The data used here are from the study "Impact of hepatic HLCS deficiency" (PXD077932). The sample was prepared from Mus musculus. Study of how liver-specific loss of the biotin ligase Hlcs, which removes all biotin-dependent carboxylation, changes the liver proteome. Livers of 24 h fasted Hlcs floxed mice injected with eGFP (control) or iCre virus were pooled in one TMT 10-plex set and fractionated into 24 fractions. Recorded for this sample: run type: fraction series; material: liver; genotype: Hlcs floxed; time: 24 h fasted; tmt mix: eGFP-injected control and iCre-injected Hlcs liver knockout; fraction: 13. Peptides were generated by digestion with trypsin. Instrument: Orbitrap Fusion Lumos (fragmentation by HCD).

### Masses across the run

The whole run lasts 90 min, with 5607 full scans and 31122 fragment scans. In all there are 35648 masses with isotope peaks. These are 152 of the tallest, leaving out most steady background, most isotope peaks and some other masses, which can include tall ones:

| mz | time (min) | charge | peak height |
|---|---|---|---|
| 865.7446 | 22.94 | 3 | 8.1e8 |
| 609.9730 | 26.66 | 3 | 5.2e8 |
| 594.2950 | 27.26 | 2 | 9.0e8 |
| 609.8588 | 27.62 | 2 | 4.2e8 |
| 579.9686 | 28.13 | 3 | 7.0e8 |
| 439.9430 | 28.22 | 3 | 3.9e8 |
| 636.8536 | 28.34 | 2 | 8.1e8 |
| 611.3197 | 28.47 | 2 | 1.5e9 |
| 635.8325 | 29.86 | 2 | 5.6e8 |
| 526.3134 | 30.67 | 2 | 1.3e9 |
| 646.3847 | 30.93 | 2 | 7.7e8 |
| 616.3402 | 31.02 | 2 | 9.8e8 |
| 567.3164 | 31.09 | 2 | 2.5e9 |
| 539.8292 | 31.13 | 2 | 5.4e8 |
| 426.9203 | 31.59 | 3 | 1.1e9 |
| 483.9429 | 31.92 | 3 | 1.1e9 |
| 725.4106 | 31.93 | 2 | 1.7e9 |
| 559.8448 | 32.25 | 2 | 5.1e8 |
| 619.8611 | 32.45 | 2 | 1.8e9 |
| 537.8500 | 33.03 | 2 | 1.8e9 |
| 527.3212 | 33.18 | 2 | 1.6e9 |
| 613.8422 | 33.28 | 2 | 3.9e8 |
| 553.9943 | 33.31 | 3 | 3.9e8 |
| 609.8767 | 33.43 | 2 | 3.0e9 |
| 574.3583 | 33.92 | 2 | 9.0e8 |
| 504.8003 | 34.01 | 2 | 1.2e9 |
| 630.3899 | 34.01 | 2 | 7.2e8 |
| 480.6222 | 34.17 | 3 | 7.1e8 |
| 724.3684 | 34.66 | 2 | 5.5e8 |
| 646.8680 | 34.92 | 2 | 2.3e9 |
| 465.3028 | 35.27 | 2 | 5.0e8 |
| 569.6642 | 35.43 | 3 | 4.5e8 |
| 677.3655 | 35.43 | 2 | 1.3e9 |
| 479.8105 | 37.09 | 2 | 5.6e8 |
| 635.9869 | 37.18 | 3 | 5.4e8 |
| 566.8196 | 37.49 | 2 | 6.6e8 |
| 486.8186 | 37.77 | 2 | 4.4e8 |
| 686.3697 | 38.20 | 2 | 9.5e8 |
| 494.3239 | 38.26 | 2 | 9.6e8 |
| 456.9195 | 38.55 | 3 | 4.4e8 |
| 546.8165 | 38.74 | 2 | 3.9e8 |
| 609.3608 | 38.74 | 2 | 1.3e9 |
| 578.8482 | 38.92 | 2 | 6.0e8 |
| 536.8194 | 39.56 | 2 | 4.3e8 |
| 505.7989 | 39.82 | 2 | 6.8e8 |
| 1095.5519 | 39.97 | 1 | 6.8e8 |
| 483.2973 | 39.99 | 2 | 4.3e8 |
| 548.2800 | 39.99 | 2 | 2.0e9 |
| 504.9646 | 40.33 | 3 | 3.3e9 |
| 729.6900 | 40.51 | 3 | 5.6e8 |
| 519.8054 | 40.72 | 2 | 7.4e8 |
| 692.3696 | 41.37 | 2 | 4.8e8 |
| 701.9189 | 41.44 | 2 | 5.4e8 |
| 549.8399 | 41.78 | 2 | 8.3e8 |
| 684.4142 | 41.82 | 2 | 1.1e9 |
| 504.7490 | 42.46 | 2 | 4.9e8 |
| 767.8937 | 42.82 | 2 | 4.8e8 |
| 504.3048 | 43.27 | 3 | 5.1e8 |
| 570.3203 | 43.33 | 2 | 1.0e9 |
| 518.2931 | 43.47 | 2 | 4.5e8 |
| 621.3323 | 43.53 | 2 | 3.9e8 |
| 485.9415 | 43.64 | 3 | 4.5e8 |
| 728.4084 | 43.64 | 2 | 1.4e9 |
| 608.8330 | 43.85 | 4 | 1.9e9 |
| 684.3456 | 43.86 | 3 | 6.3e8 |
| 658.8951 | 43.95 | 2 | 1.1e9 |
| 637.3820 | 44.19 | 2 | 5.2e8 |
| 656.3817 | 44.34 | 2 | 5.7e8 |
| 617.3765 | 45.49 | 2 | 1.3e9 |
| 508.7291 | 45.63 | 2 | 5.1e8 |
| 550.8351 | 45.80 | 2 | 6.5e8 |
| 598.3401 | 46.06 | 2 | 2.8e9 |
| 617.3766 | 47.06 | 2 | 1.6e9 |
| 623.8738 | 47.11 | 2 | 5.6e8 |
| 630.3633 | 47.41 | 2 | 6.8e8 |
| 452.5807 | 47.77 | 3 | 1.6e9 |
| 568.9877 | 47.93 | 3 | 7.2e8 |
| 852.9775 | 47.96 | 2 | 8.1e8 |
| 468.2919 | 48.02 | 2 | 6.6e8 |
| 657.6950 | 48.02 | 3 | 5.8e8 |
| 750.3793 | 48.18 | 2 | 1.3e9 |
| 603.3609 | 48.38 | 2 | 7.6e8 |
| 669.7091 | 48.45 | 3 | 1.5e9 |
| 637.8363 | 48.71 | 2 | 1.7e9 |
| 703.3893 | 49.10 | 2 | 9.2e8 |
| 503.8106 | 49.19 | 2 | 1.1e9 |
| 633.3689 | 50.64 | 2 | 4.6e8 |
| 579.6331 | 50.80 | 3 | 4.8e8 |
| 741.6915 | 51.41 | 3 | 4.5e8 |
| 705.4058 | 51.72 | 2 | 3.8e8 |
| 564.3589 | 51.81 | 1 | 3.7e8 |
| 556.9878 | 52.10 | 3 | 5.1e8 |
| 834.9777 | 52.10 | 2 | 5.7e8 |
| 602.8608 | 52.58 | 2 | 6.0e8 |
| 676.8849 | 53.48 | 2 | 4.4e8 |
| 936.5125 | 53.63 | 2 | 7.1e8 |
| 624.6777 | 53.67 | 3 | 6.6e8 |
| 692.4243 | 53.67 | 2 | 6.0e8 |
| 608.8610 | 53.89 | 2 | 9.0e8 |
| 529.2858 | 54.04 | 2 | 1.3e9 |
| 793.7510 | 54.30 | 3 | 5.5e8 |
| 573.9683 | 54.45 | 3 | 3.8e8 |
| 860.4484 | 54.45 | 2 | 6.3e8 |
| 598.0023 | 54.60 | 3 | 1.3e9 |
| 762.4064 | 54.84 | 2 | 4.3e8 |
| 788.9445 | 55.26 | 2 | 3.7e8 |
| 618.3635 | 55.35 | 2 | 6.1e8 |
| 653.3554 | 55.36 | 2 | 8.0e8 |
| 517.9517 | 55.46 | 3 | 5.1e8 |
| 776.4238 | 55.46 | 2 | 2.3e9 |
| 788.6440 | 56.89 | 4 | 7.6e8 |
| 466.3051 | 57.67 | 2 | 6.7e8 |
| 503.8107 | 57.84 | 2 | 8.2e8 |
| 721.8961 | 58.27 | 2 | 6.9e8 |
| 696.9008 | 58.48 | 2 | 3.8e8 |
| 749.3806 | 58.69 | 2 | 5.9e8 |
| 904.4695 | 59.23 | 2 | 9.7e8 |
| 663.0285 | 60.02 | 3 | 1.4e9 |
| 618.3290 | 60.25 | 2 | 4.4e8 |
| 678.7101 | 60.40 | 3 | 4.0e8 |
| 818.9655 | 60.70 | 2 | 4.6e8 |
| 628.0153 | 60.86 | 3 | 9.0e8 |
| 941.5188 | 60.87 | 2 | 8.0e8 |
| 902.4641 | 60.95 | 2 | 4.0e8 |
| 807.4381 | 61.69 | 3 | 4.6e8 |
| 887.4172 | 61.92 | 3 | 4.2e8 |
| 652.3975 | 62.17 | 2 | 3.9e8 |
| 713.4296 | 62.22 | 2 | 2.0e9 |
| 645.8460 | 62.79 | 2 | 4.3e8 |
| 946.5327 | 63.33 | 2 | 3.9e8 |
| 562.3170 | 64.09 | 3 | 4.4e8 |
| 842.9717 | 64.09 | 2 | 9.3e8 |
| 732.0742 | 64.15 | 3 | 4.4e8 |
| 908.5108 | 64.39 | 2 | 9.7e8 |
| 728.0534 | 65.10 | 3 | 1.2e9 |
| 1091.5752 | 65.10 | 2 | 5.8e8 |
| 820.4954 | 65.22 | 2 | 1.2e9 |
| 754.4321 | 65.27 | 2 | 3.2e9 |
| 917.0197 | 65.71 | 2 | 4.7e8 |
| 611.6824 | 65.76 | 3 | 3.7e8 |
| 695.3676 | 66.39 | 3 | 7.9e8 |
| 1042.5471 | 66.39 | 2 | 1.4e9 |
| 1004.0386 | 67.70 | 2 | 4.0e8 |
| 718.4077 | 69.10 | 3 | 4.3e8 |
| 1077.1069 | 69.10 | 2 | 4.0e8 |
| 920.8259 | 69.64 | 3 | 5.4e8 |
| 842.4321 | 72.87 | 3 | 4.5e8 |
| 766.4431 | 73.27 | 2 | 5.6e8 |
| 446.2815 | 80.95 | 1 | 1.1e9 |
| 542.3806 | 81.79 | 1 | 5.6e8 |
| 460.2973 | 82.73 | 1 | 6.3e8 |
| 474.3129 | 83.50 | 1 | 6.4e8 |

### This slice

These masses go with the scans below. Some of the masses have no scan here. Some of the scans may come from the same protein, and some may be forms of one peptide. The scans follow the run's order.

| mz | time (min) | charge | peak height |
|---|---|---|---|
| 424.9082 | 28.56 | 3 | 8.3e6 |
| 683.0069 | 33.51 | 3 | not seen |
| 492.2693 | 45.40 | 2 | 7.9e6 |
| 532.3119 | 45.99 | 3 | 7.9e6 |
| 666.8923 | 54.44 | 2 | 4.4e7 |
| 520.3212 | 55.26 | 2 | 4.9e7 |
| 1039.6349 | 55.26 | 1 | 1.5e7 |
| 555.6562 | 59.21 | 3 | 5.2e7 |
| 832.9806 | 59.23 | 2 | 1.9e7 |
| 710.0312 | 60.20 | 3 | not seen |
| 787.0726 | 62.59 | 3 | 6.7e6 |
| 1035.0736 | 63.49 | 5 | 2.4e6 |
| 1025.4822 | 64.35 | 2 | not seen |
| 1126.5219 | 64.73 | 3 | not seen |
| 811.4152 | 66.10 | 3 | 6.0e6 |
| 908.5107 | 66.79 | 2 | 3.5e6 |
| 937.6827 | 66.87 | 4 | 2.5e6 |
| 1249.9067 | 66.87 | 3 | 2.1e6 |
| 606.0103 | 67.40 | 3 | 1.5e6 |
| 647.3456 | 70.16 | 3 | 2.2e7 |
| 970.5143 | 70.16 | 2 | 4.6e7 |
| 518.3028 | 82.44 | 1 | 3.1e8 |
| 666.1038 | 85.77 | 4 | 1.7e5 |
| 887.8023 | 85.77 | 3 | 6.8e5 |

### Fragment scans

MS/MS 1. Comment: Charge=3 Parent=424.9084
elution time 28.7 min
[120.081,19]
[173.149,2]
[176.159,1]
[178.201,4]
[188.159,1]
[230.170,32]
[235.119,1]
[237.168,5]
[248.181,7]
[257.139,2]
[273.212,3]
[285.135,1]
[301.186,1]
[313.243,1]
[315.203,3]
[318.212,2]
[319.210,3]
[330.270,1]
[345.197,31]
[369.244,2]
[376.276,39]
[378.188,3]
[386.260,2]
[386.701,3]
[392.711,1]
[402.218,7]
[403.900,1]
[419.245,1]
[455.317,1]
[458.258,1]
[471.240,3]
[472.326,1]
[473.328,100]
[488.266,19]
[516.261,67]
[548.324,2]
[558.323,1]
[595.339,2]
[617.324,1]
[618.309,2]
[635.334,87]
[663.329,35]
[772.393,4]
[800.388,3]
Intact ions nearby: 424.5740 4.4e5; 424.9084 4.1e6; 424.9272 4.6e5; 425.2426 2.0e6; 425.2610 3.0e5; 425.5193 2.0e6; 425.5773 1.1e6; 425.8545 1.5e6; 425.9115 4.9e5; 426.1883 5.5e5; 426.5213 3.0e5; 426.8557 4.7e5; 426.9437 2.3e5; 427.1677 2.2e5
Ranking:
- (+229.16)-N(+0.98)GNFHPK(+229.16) (0.99)
From: Insulin-like growth factor-binding protein 4 (Igfbp4, P47879)
Peak identities:
mz,ion
120.081,imm F
230.170,tag ion
235.119,internal HP
237.168,y2++
257.139,internal FH-CO
285.135,internal FH
345.197,b1+
376.276,y1+
402.218,b2+
455.317,y2-H2O+
473.328,y2+
488.266,a3+
516.261,b3+
635.334,a4+
663.329,b4+
772.393,a5+
800.388,b5+

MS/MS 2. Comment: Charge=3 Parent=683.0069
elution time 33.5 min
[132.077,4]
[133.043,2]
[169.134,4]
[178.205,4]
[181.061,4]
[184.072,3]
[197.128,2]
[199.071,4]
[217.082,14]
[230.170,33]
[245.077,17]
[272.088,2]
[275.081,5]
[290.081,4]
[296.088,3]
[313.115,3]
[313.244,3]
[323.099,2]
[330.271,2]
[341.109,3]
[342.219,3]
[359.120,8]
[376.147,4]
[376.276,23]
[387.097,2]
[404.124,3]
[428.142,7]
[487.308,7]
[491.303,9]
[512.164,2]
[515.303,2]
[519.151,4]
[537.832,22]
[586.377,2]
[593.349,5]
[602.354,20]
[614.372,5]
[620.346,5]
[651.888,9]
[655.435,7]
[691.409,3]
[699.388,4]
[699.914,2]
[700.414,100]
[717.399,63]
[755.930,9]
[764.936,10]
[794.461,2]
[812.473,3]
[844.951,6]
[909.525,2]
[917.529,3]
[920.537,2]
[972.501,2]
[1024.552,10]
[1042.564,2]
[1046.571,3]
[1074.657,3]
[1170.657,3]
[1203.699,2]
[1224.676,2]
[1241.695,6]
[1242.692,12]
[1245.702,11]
Ranking:
- DENC(+57.02)EPVEK(+229.16)PEDK(+229.16) (0.99)
From: Protein FAM114A2 (Fam114a2, Q8VE88)
Peak identities:
mz,ion
133.043,imm C(cam)
169.134,internal PV-CO
197.128,internal PV
217.082,a2+
230.170,tag ion
245.077,b2+
275.081,internal NC(+57.02)
290.081,internal C(+57.02)E
341.109,b3-H2O+
359.120,b3+
376.276,y1+
404.124,internal ENC(+57.02)
487.308,internal EK(+229.16)
491.303,y2+
519.151,b4+
537.832,y5++
586.377,internal VEK(+229.16)
593.349,y6-H2O++
602.354,y6++
620.346,y3+
651.888,y7++
691.409,y8-H2O++
699.388,y4-H2O+
700.414,y8++
717.399,y4+
755.930,y9-H2O++
764.936,y9++
844.951,y10++
909.525,internal PVEK(+229.16)PE
1074.657,y5+
1203.699,y6+

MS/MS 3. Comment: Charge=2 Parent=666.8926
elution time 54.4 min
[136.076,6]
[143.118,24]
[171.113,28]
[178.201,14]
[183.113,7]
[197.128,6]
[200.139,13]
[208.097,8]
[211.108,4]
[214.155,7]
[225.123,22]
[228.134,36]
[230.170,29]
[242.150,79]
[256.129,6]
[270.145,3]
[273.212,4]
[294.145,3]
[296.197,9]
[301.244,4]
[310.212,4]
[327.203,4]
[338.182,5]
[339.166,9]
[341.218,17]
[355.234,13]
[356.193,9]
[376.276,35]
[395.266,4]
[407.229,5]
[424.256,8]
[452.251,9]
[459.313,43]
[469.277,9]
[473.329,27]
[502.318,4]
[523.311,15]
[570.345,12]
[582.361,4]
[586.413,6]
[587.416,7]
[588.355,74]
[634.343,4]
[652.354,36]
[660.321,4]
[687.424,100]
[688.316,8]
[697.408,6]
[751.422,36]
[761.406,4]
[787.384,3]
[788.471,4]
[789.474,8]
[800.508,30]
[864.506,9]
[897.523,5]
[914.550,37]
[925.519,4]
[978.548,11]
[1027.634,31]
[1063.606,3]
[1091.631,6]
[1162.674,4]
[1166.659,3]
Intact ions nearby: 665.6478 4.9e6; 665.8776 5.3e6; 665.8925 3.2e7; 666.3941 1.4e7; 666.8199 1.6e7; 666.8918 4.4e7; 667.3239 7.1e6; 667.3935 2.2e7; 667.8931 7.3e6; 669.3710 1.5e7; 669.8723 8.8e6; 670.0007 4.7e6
Ranking:
- LQLNIVEM(+15.99)K(+229.16) (0.99)
From: N(G),N(G)-dimethylarginine dimethylaminohydrolase 1 (Ddah1, Q9CWS0)
Peak identities:
mz,ion
214.155,a2+
225.123,b2-NH3+
230.170,tag ion
242.150,b2+
327.203,internal NIV
341.218,internal LNI
355.234,b3+
356.193,internal QLN
376.276,y1+
452.251,b4-NH3+
459.313,y2-CH4SO+
469.277,b4+
523.311,y2+
582.361,b5+
588.355,y3-CH4SO+
634.343,y3-H2O+
652.354,y3+
687.424,y4-CH4SO+
751.422,y4+
800.508,y5-CH4SO+
864.506,y5+
914.550,y6-CH4SO+
978.548,y6+
1027.634,y7-CH4SO+
1091.631,y7+

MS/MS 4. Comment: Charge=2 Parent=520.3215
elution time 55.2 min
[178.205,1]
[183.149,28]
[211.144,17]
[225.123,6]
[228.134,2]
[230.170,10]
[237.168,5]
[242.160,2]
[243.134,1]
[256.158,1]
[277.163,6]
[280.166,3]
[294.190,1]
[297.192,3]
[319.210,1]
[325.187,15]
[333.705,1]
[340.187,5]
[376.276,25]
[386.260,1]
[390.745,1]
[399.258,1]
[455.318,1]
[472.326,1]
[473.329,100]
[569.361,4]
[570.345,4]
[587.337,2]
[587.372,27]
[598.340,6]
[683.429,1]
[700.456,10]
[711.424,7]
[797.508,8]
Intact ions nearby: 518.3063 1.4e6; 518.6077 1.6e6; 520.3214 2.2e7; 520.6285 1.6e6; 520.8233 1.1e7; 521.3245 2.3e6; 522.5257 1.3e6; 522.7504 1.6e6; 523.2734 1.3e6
Ranking:
- LPGGLEPK(+229.16) (0.95)
From: Insulin-like growth factor-binding protein 4 (Igfbp4, P47879)
Peak identities:
mz,ion
183.149,a2+
211.144,b2+
225.123,internal LE-H2O
228.134,internal GGL
230.170,tag ion
243.134,internal LE
297.192,a4+
325.187,b4+
340.187,internal LEP
376.276,y1+
455.318,y2-H2O+
473.329,y2+

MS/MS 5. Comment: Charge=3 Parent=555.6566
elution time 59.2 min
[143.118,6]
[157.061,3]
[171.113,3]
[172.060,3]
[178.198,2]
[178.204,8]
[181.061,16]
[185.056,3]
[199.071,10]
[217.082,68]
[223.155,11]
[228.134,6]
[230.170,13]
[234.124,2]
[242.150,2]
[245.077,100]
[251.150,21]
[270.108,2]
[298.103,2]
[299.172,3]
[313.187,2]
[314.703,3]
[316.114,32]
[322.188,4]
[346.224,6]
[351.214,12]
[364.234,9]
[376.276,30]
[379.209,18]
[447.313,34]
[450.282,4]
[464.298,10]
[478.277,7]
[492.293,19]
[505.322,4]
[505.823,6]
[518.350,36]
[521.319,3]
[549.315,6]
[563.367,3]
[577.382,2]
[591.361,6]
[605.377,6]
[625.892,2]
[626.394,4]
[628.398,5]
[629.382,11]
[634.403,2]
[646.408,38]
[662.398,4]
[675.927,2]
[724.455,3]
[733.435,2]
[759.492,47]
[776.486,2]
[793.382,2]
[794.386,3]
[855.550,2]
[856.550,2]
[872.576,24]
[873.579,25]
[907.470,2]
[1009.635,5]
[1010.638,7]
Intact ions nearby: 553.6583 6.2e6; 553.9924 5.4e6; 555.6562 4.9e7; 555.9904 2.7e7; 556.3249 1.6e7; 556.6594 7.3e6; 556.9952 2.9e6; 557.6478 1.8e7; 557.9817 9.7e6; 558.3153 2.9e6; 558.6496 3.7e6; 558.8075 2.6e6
Ranking:
- DEAVGALHLIQAAK(+229.16) (0.99)
From: Bifunctional UDP-N-acetylglucosamine 2-epimerase/N-acetylmannosamine kinase (Gne, Q91WG8)
Peak identities:
mz,ion
143.118,internal AV-CO
171.113,internal AV
217.082,a2+
223.155,internal LH-CO
228.134,internal AVG
230.170,tag ion
242.150,internal IQ
245.077,b2+
251.150,internal LH
298.103,b3-H2O+
299.172,internal AVGA
313.187,internal IQA
316.114,b3+
322.188,internal ALH
364.234,internal LHL
376.276,y1+
379.209,internal GALH
447.313,y2+
492.293,internal HLIQ
505.322,y7++
518.350,y3+
625.892,y10++
628.398,y4-H2O+
629.382,y4-NH3+
646.408,y4+
759.492,y5+
793.382,b8+
855.550,y6-NH3+
856.550,y6-NH3+ isotope
872.576,y6+
873.579,y6+ isotope
1009.635,y7+

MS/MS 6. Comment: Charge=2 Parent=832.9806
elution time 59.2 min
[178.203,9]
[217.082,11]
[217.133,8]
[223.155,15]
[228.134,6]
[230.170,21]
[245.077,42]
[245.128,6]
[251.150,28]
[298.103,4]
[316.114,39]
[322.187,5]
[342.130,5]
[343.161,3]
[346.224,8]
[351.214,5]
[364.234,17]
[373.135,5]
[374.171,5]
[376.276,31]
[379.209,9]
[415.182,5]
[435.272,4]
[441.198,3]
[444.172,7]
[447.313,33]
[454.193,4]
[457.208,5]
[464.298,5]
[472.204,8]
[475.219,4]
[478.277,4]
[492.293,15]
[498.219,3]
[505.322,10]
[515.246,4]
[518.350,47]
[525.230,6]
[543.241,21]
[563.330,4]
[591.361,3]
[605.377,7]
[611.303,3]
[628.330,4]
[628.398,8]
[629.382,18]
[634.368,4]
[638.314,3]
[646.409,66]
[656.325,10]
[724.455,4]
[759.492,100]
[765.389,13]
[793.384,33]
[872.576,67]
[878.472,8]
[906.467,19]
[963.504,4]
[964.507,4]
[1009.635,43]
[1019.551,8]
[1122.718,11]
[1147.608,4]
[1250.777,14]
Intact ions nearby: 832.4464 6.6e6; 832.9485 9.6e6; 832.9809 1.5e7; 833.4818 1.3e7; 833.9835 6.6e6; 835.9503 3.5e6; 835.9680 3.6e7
Same neutral mass as scan 5, in a different charge state and at about the same time. Recurring here: that scan's y1+, y2+, y3+, y4+, y5+, y6+, y7+ and y7++.
Ranking:
- DEAVGALHLIQAAK(+229.16) (0.99)
From: Bifunctional UDP-N-acetylglucosamine 2-epimerase/N-acetylmannosamine kinase (Gne, Q91WG8)
Peak identities:
mz,ion
217.082,a2+
223.155,internal LH-CO
228.134,internal AVG
230.170,tag ion
245.077,b2+
251.150,internal LH
298.103,b3-H2O+
316.114,b3+
322.187,internal ALH
364.234,internal LHL
376.276,y1+
379.209,internal GALH
415.182,b4+
435.272,internal ALHL
447.313,y2+
454.193,b5-H2O+
472.204,b5+
492.293,internal HLIQ
505.322,y7++
515.246,a6+
518.350,y3+
525.230,b6-H2O+
543.241,b6+
628.330,a7+
628.398,y4-H2O+
629.382,y4-NH3+
638.314,b7-H2O+
646.409,y4+
656.325,b7+
759.492,y5+
765.389,a8+
793.384,b8+
872.576,y6+
878.472,a9+
906.467,b9+
1009.635,y7+
1019.551,b10+
1122.718,y8+
1147.608,b11+
1250.777,y10+

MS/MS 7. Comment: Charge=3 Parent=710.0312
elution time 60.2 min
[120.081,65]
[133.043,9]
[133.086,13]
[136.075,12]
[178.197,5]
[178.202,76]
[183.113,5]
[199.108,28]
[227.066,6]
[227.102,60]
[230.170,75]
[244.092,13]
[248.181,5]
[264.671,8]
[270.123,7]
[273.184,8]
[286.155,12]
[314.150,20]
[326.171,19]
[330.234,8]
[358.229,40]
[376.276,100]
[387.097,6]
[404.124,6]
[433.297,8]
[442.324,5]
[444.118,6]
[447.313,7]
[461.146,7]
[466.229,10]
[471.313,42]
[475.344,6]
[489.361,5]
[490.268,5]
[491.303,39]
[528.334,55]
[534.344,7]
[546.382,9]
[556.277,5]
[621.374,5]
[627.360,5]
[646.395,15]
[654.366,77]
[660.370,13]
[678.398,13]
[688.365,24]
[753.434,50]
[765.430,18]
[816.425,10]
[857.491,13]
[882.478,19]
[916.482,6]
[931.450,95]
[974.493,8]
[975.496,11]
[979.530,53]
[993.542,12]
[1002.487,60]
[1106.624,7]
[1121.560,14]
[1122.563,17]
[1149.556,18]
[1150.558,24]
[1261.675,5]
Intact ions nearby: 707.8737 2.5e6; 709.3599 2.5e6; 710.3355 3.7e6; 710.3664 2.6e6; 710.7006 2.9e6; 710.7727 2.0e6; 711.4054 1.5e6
Ranking:
- (+229.16)-QLGC(+57.02)QDAFPEVYDK(+229.16) (0.99)
From: Delta(24)-sterol reductase (Dhcr24, Q8VCH6)
Peak identities:
mz,ion
120.081,imm F
133.043,imm C(cam)
136.075,imm Y
199.108,internal PE-CO
227.102,internal PE
230.170,tag ion
244.092,internal QD
326.171,internal PEV
330.234,a1+
358.229,b1+
376.276,y1+
404.124,internal C(+57.02)QD
461.146,internal GC(+57.02)QD
471.313,b2+
490.268,y6++
491.303,y2+
528.334,b3+
654.366,y3+
660.370,a4+
688.365,b4+
753.434,y4+
816.425,b5+
882.478,y5+
931.450,b6+
974.493,a7+
979.530,y6+
1002.487,b7+
1121.560,a8+
1122.563,a8+ isotope
1149.556,b8+
1150.558,b8+ isotope

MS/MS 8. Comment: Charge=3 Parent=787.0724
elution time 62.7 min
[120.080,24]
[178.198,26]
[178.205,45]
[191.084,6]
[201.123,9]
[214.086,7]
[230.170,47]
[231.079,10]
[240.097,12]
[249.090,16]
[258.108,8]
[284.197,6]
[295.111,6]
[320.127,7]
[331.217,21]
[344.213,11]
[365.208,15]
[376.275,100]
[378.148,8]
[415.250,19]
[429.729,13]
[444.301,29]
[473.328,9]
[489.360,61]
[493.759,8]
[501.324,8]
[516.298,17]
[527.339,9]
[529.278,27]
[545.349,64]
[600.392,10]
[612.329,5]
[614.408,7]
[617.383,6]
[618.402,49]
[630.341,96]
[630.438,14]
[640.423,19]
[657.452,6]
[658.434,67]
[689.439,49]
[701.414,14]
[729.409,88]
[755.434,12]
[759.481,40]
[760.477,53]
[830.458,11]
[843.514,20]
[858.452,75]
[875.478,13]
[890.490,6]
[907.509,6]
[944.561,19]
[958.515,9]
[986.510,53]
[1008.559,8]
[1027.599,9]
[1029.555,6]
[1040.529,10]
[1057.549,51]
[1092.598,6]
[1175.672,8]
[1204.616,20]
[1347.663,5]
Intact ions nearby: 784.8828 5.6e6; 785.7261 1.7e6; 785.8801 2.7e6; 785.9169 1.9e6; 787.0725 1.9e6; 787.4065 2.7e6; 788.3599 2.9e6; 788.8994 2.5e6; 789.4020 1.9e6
Ranking:
- (+229.16)-NATNVEQAFM(+15.99)TM(+15.99)AAEIK(+229.16) (0.99)
From: Ras-related protein Rab-1B (Rab1b, Q9D1G1)
Peak identities:
mz,ion
120.080,imm F
230.170,tag ion
231.079,internal M(+15.99)T-H2O
240.097,internal EQ-H2O
249.090,internal M(+15.99)T
258.108,internal EQ
295.111,internal FM(+15.99)
320.127,internal TM(+15.99)A
344.213,b1+
376.275,y1+
415.250,b2+
489.360,y2+
516.298,b3+
600.392,y3-H2O+
612.329,b4-H2O+
618.402,y3+
630.341,b4+
689.439,y4+
701.414,a5+
729.409,b5+
760.477,y5+
830.458,a6+
843.514,y6-CH4SO+
858.452,b6+
890.490,y6-NH3+
907.509,y6+
944.561,y7-CH4SO+
958.515,a7+
986.510,b7+
1008.559,y7+
1029.555,a8+
1040.529,b8-NH3+
1057.549,b8+
1204.616,b9+

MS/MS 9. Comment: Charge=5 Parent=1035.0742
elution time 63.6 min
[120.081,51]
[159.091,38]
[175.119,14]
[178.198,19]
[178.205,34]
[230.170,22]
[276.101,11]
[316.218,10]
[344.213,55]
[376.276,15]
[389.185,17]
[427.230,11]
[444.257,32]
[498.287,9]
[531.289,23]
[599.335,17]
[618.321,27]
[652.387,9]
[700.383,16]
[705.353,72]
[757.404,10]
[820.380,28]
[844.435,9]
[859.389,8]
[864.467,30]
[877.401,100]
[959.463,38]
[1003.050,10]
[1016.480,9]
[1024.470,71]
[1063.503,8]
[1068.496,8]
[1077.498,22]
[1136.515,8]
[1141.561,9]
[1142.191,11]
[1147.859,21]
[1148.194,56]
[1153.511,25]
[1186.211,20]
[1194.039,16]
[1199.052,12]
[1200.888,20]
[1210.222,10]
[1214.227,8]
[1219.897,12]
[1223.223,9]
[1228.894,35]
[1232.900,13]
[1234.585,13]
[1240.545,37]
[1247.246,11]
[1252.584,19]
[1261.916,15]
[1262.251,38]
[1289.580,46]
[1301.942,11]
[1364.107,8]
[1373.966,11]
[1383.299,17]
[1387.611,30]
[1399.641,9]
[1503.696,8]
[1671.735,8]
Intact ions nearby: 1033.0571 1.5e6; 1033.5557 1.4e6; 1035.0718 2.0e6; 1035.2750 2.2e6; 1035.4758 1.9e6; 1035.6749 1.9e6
Ranking: unknown

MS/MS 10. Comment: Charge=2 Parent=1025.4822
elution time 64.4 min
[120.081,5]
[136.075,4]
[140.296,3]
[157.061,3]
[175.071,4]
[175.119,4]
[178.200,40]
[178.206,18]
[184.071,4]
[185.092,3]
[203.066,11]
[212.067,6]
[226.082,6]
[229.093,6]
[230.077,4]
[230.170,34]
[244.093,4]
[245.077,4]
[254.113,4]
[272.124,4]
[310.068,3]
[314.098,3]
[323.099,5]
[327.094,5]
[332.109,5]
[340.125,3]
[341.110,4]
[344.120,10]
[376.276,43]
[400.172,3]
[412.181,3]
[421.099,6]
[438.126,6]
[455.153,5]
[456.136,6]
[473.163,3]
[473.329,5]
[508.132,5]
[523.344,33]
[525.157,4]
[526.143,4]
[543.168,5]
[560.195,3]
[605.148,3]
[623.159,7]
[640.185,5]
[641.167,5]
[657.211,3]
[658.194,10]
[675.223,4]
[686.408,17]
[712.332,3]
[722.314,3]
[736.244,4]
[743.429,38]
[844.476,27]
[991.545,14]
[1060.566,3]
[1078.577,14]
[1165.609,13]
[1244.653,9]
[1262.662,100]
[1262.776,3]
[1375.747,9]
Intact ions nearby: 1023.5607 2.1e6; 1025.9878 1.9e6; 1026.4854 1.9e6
Ranking:
- SDENNDLPSSFTGYFK(+229.16) (0.99)
From: Interferon-inducible GTPase 1 (Iigp1, Q9QZ85)
Peak identities:
mz,ion
120.081,imm F
136.075,imm Y
175.071,a2+
185.092,internal PS
203.066,b2+
226.082,internal EN-H2O
229.093,internal NN
230.077,internal ND
230.170,tag ion
244.093,internal EN
245.077,internal DE
254.113,internal PSS-H2O
272.124,internal PSS
314.098,b3-H2O+
332.109,b3+
344.120,internal NND
376.276,y1+
473.163,internal DENN
523.344,y2+
543.168,b5-NH3+
560.195,b5+
657.211,b6-H2O+
658.194,b6-NH3+
675.223,b6+
686.408,y3+
743.429,y4+
844.476,y5+
991.545,y6+
1060.566,y7-H2O+
1078.577,y7+
1165.609,y8+
1244.653,y9-H2O+
1262.662,y9+
1375.747,y10+

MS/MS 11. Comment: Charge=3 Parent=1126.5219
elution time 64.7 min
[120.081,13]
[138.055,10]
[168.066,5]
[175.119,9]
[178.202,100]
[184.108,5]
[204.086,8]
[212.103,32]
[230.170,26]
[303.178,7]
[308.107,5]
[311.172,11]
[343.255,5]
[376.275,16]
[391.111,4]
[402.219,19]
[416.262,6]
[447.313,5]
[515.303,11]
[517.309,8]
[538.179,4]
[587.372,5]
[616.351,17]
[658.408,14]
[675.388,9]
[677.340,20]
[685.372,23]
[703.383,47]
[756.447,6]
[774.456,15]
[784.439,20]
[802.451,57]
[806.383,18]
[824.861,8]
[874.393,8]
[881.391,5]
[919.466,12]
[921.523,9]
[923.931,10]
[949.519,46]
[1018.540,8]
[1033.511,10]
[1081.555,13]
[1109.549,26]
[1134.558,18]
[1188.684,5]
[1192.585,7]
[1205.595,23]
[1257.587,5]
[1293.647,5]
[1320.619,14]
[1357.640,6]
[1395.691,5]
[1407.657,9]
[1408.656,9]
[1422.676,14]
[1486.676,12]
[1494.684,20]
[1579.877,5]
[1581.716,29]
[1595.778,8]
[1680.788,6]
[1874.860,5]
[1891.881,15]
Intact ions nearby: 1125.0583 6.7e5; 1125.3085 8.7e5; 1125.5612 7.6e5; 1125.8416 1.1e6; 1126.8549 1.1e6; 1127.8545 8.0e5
Ranking:
- (+229.16)-GDITSVFC(+57.02)M(+15.99)TEPNVSSSDATNIEC(+57.02)TIQR (0.99)
From: Acyl-CoA dehydrogenase family member 11 (Acad11, Q80XL6)
Peak identities:
mz,ion
120.081,imm F
175.119,y1+
184.108,internal PN-CO
212.103,internal PN
230.170,tag ion
303.178,y2+
308.107,internal FC(+57.02)
311.172,internal PNV
402.219,b2+
416.262,y3+
515.303,b3+
517.309,y4+
616.351,b4+
675.388,a5+
677.340,y5+
685.372,b5-H2O+
703.383,b5+
774.456,a6+
784.439,b6-H2O+
802.451,b6+
806.383,y6+
919.466,y7+
921.523,a7+
949.519,b7+
1033.511,y8+
1081.555,a8+
1109.549,b8+
1134.558,y9+
1192.585,b9-CH4SO+
1205.595,y10+
1320.619,y11+
1357.640,b10+
1407.657,y12+
1408.656,y12+ isotope
1422.676,b11-CH4SO+
1486.676,b11+
1494.684,y13+
1581.716,y14+
1680.788,y15+
1874.860,y17-NH3+
1891.881,y17+

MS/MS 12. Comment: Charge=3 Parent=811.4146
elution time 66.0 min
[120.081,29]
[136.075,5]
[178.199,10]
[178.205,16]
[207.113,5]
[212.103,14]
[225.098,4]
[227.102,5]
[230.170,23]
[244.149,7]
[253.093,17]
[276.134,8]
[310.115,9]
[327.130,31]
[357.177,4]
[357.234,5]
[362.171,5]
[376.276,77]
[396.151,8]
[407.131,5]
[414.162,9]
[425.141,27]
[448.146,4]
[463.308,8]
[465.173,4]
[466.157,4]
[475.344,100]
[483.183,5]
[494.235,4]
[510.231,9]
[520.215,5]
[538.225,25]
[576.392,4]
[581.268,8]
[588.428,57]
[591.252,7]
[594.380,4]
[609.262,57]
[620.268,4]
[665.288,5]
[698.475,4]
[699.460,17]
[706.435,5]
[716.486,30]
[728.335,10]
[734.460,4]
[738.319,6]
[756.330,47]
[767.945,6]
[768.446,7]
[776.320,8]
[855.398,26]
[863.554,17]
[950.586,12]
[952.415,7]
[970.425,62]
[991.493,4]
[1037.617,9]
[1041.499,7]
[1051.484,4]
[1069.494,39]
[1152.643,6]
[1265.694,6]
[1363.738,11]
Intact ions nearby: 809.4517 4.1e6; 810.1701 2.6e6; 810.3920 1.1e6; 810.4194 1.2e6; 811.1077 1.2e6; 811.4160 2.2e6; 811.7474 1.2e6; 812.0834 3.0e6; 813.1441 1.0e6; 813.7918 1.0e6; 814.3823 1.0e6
Ranking:
- DHGDLAFVDVPNDSSFQIVK(+229.16) (0.99)
From: Arginase-1 (Arg1, Q61176)
Peak identities:
mz,ion
120.081,imm F
212.103,internal PN
225.098,a2+
230.170,tag ion
253.093,b2+
276.134,internal FQ
310.115,b3+
327.130,internal PND
357.177,internal GDLA
362.171,internal FVD
376.276,y1+
407.131,b4-H2O+
414.162,internal PNDS
425.141,b4+
475.344,y2+
510.231,a5+
520.215,b5-H2O+
538.225,b5+
581.268,a6+
588.428,y3+
591.252,b6-H2O+
609.262,b6+
698.475,y4-H2O+
699.460,y4-NH3+
716.486,y4+
728.335,a7+
738.319,b7-H2O+
756.330,b7+
855.398,b8+
863.554,y5+
950.586,y6+
952.415,b9-H2O+
970.425,b9+
1037.617,y7+
1041.499,a10+
1051.484,b10-H2O+
1069.494,b10+
1152.643,y8+
1363.738,y10+

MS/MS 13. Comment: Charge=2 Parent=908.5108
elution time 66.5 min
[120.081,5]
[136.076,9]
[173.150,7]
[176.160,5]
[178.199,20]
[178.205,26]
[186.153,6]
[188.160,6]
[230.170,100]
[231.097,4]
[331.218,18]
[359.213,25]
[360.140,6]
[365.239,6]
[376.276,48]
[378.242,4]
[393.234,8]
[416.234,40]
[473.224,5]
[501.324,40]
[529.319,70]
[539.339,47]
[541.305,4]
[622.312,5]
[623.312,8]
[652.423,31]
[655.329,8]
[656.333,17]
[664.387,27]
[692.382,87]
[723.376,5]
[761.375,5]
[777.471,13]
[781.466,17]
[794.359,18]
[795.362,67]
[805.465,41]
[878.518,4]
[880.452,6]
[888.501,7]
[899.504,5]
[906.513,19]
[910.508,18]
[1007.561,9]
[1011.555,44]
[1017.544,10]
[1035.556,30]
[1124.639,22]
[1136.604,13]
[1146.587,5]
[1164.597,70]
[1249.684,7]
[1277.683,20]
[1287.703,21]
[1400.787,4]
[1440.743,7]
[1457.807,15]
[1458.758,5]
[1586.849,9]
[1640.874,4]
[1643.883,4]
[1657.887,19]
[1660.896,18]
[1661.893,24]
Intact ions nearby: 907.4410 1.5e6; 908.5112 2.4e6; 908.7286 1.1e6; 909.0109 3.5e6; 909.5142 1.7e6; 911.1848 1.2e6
Ranking:
- (+229.16)-EGLYITEEIYK(+229.16) (0.99)
From: Arginase-1 (Arg1, Q61176)
Peak identities:
mz,ion
136.076,imm Y
230.170,tag ion
231.097,internal TE
331.218,a1+
359.213,b1+
360.140,internal TEE
376.276,y1+
416.234,b2+
473.224,internal ITEE
501.324,a3+
529.319,b3+
539.339,y2+
652.423,y3+
664.387,a4+
692.382,b4+
777.471,a5+
781.466,y4+
805.465,b5+
878.518,a6+
888.501,b6-H2O+
899.504,parent-H2O++
906.513,b6+
910.508,y5+
1007.561,a7+
1011.555,y6+
1017.544,b7-H2O+
1035.556,b7+
1124.639,y7+
1136.604,a8+
1146.587,b8-H2O+
1164.597,b8+
1249.684,a9+
1277.683,b9+
1287.703,y8+
1400.787,y9+
1440.743,b10+
1457.807,y10+

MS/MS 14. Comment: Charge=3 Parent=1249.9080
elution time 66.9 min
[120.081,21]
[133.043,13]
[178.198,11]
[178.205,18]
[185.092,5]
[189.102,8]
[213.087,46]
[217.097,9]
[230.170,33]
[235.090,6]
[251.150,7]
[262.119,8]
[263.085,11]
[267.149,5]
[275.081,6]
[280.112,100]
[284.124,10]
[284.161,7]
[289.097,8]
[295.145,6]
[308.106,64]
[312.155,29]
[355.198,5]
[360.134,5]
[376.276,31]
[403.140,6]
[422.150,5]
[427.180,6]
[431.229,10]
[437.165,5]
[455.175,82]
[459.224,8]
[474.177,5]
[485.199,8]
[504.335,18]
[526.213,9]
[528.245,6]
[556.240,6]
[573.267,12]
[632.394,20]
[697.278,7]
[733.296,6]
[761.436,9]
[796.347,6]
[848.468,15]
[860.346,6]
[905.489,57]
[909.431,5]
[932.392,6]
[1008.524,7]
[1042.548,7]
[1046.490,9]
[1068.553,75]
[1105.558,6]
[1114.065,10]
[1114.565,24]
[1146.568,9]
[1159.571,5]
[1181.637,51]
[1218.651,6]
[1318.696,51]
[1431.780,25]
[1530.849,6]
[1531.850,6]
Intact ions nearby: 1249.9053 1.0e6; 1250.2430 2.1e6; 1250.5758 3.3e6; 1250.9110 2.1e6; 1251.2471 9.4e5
Ranking:
- C(+57.02)FFAPDVFNC(+57.02)QAPDTGNM(+15.99)EVLHLYGSEQQK(+229.16) (0.85)
From: Acyl-CoA dehydrogenase family member 11 (Acad11, Q80XL6)
Peak identities:
mz,ion
120.081,imm F
133.043,a1+
185.092,internal PD-CO
213.087,internal PD
230.170,tag ion
251.150,internal LH
262.119,internal FN
267.149,internal FF-CO
275.081,internal NC(+57.02)
280.112,a2+
284.124,internal APD
289.097,internal C(+57.02)Q
295.145,internal FF
308.106,b2+
312.155,internal PDV
360.134,internal C(+57.02)QA
376.276,y1+
403.140,internal NC(+57.02)Q
422.150,internal FNC(+57.02)
427.180,a3+
437.165,b3-H2O+
455.175,b3+
459.224,internal PDVF
474.177,internal NC(+57.02)QA
485.199,internal PDTGN
504.335,y2+
526.213,b4+
573.267,internal PDVFN
632.394,y3+
733.296,internal PDVFNC(+57.02)
761.436,y4+
848.468,y5+
905.489,y6+
1068.553,y7+
1181.637,y8+
1318.696,y9+
1431.780,y10+
1530.849,y11+
1531.850,y11+ isotope

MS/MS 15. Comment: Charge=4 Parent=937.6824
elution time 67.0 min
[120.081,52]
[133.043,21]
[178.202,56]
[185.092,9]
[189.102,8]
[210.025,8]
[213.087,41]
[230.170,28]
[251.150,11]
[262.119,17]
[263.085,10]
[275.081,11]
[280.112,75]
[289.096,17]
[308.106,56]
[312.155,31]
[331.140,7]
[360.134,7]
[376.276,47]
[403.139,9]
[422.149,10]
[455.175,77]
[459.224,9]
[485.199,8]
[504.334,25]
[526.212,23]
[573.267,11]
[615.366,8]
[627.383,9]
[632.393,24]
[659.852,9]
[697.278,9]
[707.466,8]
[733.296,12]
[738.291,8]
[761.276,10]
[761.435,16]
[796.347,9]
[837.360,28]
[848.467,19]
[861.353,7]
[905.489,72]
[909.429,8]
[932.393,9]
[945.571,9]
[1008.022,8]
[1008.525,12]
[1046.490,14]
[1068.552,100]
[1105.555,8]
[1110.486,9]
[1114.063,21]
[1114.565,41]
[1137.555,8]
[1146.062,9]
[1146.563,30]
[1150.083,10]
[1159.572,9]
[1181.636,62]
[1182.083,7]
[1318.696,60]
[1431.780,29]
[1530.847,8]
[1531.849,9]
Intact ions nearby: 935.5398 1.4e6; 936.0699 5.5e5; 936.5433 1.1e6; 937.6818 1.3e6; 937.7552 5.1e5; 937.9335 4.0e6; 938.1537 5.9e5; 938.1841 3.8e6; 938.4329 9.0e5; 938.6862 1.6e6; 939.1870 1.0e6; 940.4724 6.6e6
The same neutral mass as scan 14, at another charge and at about the same time. Recurring here: that scan's y4+, y5+, y6+, y7+, y8+, y9+, y10+ and y11+.
Ranking:
- C(+57.02)FFAPDVFNC(+57.02)QAPDTGNM(+15.99)EVLHLYGSEQQK(+229.16) (0.95)
From: Acyl-CoA dehydrogenase family member 11 (Acad11, Q80XL6)
Peak identities:
mz,ion
120.081,imm F
133.043,a1+
185.092,internal PD-CO
213.087,internal PD
230.170,tag ion
251.150,internal LH
262.119,internal FN
275.081,internal NC(+57.02)
280.112,a2+
289.096,internal C(+57.02)Q
308.106,b2+
312.155,internal PDV
360.134,internal C(+57.02)QA
376.276,y1+
403.139,internal NC(+57.02)Q
422.149,internal FNC(+57.02)
455.175,b3+
459.224,internal PDVF
485.199,internal PDTGN
504.334,y2+
526.212,b4+
573.267,internal PDVFN
615.366,y3-NH3+
632.393,y3+
659.852,y9++
733.296,internal PDVFNC(+57.02)
738.291,b6+
761.435,y4+
837.360,b7+
848.467,y5+
905.489,y6+
1068.552,y7+
1114.063,y18-CH4SO++
1114.565,y18-CH4SO++ isotope
1137.555,y18-NH3++
1146.062,y18++
1181.636,y8+
1318.696,y9+
1431.780,y10+
1530.847,y11+
1531.849,y11+ isotope

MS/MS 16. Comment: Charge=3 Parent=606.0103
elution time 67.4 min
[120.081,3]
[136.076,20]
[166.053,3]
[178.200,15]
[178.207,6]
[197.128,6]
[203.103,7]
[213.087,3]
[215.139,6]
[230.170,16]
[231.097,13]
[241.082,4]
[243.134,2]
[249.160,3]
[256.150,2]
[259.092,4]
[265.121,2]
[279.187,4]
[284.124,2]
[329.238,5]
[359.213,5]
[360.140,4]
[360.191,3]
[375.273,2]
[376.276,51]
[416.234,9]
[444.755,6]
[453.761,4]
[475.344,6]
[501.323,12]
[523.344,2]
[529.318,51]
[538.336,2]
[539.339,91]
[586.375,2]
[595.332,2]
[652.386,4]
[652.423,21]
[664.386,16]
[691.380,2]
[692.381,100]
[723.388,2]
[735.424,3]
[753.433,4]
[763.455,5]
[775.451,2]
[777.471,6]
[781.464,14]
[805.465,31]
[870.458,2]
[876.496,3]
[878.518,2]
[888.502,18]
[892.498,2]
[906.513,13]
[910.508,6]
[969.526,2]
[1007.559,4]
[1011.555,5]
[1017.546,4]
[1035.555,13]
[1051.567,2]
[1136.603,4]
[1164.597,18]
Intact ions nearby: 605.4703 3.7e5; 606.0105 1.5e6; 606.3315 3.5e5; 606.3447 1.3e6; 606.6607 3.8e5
The same neutral mass as scan 13, at another charge. Shared peaks include that scan's b7+, b8+, y1+, y2+, y3+, y4+, y5+ and y6+.
Ranking:
- (+229.16)-EGLYITEEIYK(+229.16) (0.99)
From: Arginase-1 (Arg1, Q61176)
Peak identities:
mz,ion
136.076,imm Y
197.128,internal IT-H2O
203.103,internal TE-CO
213.087,internal TE-H2O
215.139,internal IT
230.170,tag ion
231.097,internal TE
241.082,internal EE-H2O
243.134,internal EI
259.092,internal EE
359.213,b1+
360.140,internal TEE
376.276,y1+
416.234,b2+
501.323,a3+
529.318,b3+
539.339,y2+
652.423,y3+
664.386,a4+
692.381,b4+
763.455,y4-H2O+
777.471,a5+
781.464,y4+
805.465,b5+
878.518,a6+
888.502,b6-H2O+
892.498,y5-H2O+
906.513,b6+
910.508,y5+
1007.559,a7+
1011.555,y6+
1017.546,b7-H2O+
1035.555,b7+
1136.603,a8+
1164.597,b8+

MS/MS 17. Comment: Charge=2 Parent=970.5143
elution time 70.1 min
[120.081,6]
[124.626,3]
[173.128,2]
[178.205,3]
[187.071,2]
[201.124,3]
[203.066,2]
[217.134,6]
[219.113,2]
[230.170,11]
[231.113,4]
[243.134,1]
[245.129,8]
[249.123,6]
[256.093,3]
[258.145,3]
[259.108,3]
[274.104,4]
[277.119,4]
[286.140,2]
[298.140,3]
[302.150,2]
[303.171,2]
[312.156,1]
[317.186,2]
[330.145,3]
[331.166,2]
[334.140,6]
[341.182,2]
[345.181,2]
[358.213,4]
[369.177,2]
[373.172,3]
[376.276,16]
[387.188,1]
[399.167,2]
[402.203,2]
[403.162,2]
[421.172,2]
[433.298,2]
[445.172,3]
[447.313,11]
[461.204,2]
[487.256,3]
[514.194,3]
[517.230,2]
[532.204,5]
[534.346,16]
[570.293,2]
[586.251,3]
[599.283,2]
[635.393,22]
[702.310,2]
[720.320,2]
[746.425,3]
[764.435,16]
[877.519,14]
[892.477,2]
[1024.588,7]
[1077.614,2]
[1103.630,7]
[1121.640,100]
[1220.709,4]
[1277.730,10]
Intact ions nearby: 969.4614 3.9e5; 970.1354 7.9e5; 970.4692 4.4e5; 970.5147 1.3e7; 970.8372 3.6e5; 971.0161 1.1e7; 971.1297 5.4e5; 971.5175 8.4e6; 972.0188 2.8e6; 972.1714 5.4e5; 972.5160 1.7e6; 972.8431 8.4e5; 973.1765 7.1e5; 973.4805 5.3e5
Ranking:
- EFADSLGVPFLETSAK(+229.16) (0.99)
From: Ras-related protein Rab-1B (Rab1b, Q9D1G1)
Peak identities:
mz,ion
120.081,imm F
173.128,internal SL-CO
187.071,internal AD
201.124,internal SL
203.066,internal DS
217.134,internal PF-CO
219.113,internal FA
230.170,tag ion
243.134,internal LE
245.129,internal PF
249.123,a2+
256.093,internal ADS-H2O
258.145,internal SLG
259.108,b2-H2O+
274.104,internal ADS
277.119,b2+
330.145,b3-H2O+
334.140,internal FAD
358.213,internal PFL
373.172,internal DSLG
376.276,y1+
387.188,internal ADSL
421.172,internal FADS
445.172,b4-H2O+
447.313,y2+
487.256,internal PFLE
532.204,b5-H2O+
534.346,y3+
635.393,y4+
702.310,b7-H2O+
720.320,b7+
746.425,y5-H2O+
764.435,y5+
877.519,y6+
1024.588,y7+
1103.630,y8-H2O+
1121.640,y8+
1220.709,y9+
1277.730,y10+

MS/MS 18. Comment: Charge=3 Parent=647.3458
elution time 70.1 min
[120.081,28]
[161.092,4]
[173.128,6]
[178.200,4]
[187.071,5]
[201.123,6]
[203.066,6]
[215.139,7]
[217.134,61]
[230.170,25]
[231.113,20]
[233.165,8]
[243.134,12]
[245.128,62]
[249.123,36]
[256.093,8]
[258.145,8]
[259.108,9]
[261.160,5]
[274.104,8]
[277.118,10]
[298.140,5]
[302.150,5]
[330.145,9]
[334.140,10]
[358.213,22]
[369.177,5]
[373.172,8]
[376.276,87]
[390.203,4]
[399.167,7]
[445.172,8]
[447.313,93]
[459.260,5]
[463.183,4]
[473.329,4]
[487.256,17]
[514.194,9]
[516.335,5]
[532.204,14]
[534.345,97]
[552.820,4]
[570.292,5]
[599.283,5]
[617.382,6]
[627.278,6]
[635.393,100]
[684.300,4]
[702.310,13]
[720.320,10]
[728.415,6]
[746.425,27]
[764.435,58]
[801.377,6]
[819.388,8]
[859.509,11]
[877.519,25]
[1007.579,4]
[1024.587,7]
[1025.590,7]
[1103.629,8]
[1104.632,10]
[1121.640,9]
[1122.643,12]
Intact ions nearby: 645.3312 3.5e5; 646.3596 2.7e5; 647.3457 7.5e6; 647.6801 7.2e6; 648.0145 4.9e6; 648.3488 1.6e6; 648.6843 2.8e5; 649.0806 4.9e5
Same neutral mass as scan 17, in a different charge state and at about the same time. Recurring here: that scan's y1+, y2+, y3+, y4+, y5+, y6+, y7+ and y8+.
Ranking:
- EFADSLGVPFLETSAK(+229.16) (0.99)
From: Ras-related protein Rab-1B (Rab1b, Q9D1G1)
Peak identities:
mz,ion
120.081,imm F
173.128,internal SL-CO
187.071,internal AD
201.123,internal SL
203.066,internal DS
215.139,internal LE-CO
217.134,internal PF-CO
230.170,tag ion
233.165,internal FL-CO
243.134,internal LE
245.128,internal PF
249.123,a2+
256.093,internal ADS-H2O
258.145,internal SLG
259.108,b2-H2O+
261.160,internal FL
274.104,internal ADS
277.118,b2+
330.145,b3-H2O+
334.140,internal FAD
358.213,internal PFL
373.172,internal DSLG
376.276,y1+
390.203,internal FLE
445.172,b4-H2O+
447.313,y2+
463.183,b4+
487.256,internal PFLE
516.335,y3-H2O+
532.204,b5-H2O+
534.345,y3+
617.382,y4-H2O+
635.393,y4+
702.310,b7-H2O+
720.320,b7+
746.425,y5-H2O+
764.435,y5+
801.377,b8-H2O+
819.388,b8+
859.509,y6-H2O+
877.519,y6+
1024.587,y7+
1025.590,y7+ isotope
1103.629,y8-H2O+
1104.632,y8-H2O+ isotope
1121.640,y8+
1122.643,y8+ isotope

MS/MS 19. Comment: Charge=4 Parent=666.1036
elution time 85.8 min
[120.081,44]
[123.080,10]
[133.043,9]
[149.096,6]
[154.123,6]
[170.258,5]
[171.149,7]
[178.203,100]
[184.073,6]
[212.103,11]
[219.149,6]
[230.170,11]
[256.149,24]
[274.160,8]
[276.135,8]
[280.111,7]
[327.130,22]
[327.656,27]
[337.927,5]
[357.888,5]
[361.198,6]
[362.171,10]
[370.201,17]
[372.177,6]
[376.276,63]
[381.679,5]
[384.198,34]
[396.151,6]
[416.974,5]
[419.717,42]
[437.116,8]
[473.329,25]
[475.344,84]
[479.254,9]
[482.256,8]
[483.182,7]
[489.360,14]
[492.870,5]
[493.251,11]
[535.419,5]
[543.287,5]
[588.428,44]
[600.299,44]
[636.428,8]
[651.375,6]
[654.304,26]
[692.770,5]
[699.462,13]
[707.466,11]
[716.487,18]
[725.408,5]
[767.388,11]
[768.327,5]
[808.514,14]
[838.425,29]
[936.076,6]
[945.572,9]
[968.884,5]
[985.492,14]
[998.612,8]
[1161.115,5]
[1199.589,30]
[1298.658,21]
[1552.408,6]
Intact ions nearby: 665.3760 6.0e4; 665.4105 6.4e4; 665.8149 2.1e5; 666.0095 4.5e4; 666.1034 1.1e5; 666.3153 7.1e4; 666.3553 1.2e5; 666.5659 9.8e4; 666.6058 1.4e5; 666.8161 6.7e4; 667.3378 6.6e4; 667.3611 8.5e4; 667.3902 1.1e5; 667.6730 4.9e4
Against scan 12, the neutral mass is about 229.16 Da heavier. The peaks in common include scan 12's y1+, y2+, y3+ and y4+. Moved by the same mass: scan 12's b2+ to 482.256, b4+ to 654.304, b5+ to 767.388, b6+ to 838.425, b7+ to 985.492.
Ranking:
- (+229.16)-DHGDLAFVDVPNDSSFQIVK(+229.16) (0.99)
From: Arginase-1 (Arg1, Q61176)
Peak identities:
mz,ion
120.081,imm F
212.103,internal PN
230.170,tag ion
276.135,internal FQ
327.130,internal PND
327.656,b4++
362.171,internal FVD
376.276,y1+
384.198,b5++
419.717,b6++
475.344,y2+
482.256,b2+
493.251,b7++
588.428,y3+
600.299,b9++
654.304,b4+
699.462,y4-NH3+
716.487,y4+
767.388,b5+
838.425,b6+
985.492,b7+
1199.589,b9+
1298.658,b10+

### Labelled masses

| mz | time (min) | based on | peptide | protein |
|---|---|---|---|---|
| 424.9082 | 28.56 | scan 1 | (+229.16)-N(+0.98)GNFHPK(+229.16) | Igfbp4 |
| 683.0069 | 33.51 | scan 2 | DENC(+57.02)EPVEK(+229.16)PEDK(+229.16) | Fam114a2 |
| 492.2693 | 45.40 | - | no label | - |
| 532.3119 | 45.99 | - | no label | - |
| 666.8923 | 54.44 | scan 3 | LQLNIVEM(+15.99)K(+229.16) | Ddah1 |
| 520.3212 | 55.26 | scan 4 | LPGGLEPK(+229.16) | Igfbp4 |
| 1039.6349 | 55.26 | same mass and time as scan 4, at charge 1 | LPGGLEPK(+229.16) | Igfbp4 |
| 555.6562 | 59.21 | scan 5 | DEAVGALHLIQAAK(+229.16) | Gne |
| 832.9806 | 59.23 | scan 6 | DEAVGALHLIQAAK(+229.16) | Gne |
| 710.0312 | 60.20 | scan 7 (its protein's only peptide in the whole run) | (+229.16)-QLGC(+57.02)QDAFPEVYDK(+229.16) | Dhcr24 (rests on one peptide) |
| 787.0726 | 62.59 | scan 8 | (+229.16)-NATNVEQAFM(+15.99)TM(+15.99)AAEIK(+229.16) | Rab1b |
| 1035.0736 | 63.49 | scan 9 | no label | - |
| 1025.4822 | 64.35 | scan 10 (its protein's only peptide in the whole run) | SDENNDLPSSFTGYFK(+229.16) | Iigp1 (rests on one peptide) |
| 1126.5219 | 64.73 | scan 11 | (+229.16)-GDITSVFC(+57.02)M(+15.99)TEPNVSSSDATNIEC(+57.02)TIQR | Acad11 |
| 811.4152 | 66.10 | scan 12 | DHGDLAFVDVPNDSSFQIVK(+229.16) | Arg1 |
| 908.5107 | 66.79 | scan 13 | (+229.16)-EGLYITEEIYK(+229.16) | Arg1 |
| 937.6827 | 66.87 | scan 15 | C(+57.02)FFAPDVFNC(+57.02)QAPDTGNM(+15.99)EVLHLYGSEQQK(+229.16) | Acad11 |
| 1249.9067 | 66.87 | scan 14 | C(+57.02)FFAPDVFNC(+57.02)QAPDTGNM(+15.99)EVLHLYGSEQQK(+229.16) | Acad11 |
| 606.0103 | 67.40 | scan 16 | (+229.16)-EGLYITEEIYK(+229.16) | Arg1 |
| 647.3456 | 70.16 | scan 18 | EFADSLGVPFLETSAK(+229.16) | Rab1b |
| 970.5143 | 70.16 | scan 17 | EFADSLGVPFLETSAK(+229.16) | Rab1b |
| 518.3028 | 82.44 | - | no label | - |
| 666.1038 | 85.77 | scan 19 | (+229.16)-DHGDLAFVDVPNDSSFQIVK(+229.16) | Arg1 |
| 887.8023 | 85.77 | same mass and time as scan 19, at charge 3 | (+229.16)-DHGDLAFVDVPNDSSFQIVK(+229.16) | Arg1 |

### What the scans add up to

- Scans 1 and 4: 2 peptides of Insulin-like growth factor-binding protein 4 (Igfbp4, P47879). These scans cover residues 203-209 and 233-240 of its 254 residues.
- Scans 8, 17 and 18: 2 peptides of Ras-related protein Rab-1B (Rab1b, Q9D1G1). These scans cover residues 138-170 of its 201 residues.
- Scans 11, 14 and 15: 2 peptides of Acyl-CoA dehydrogenase family member 11 (Acad11, Q80XL6). These scans cover residues 458-487 and 497-524 of its 779 residues.
- Scans 12, 13, 16 and 19: 2 peptides of Arginase-1 (Arg1, Q61176). These scans cover residues 49-68 and 256-266 of its 323 residues.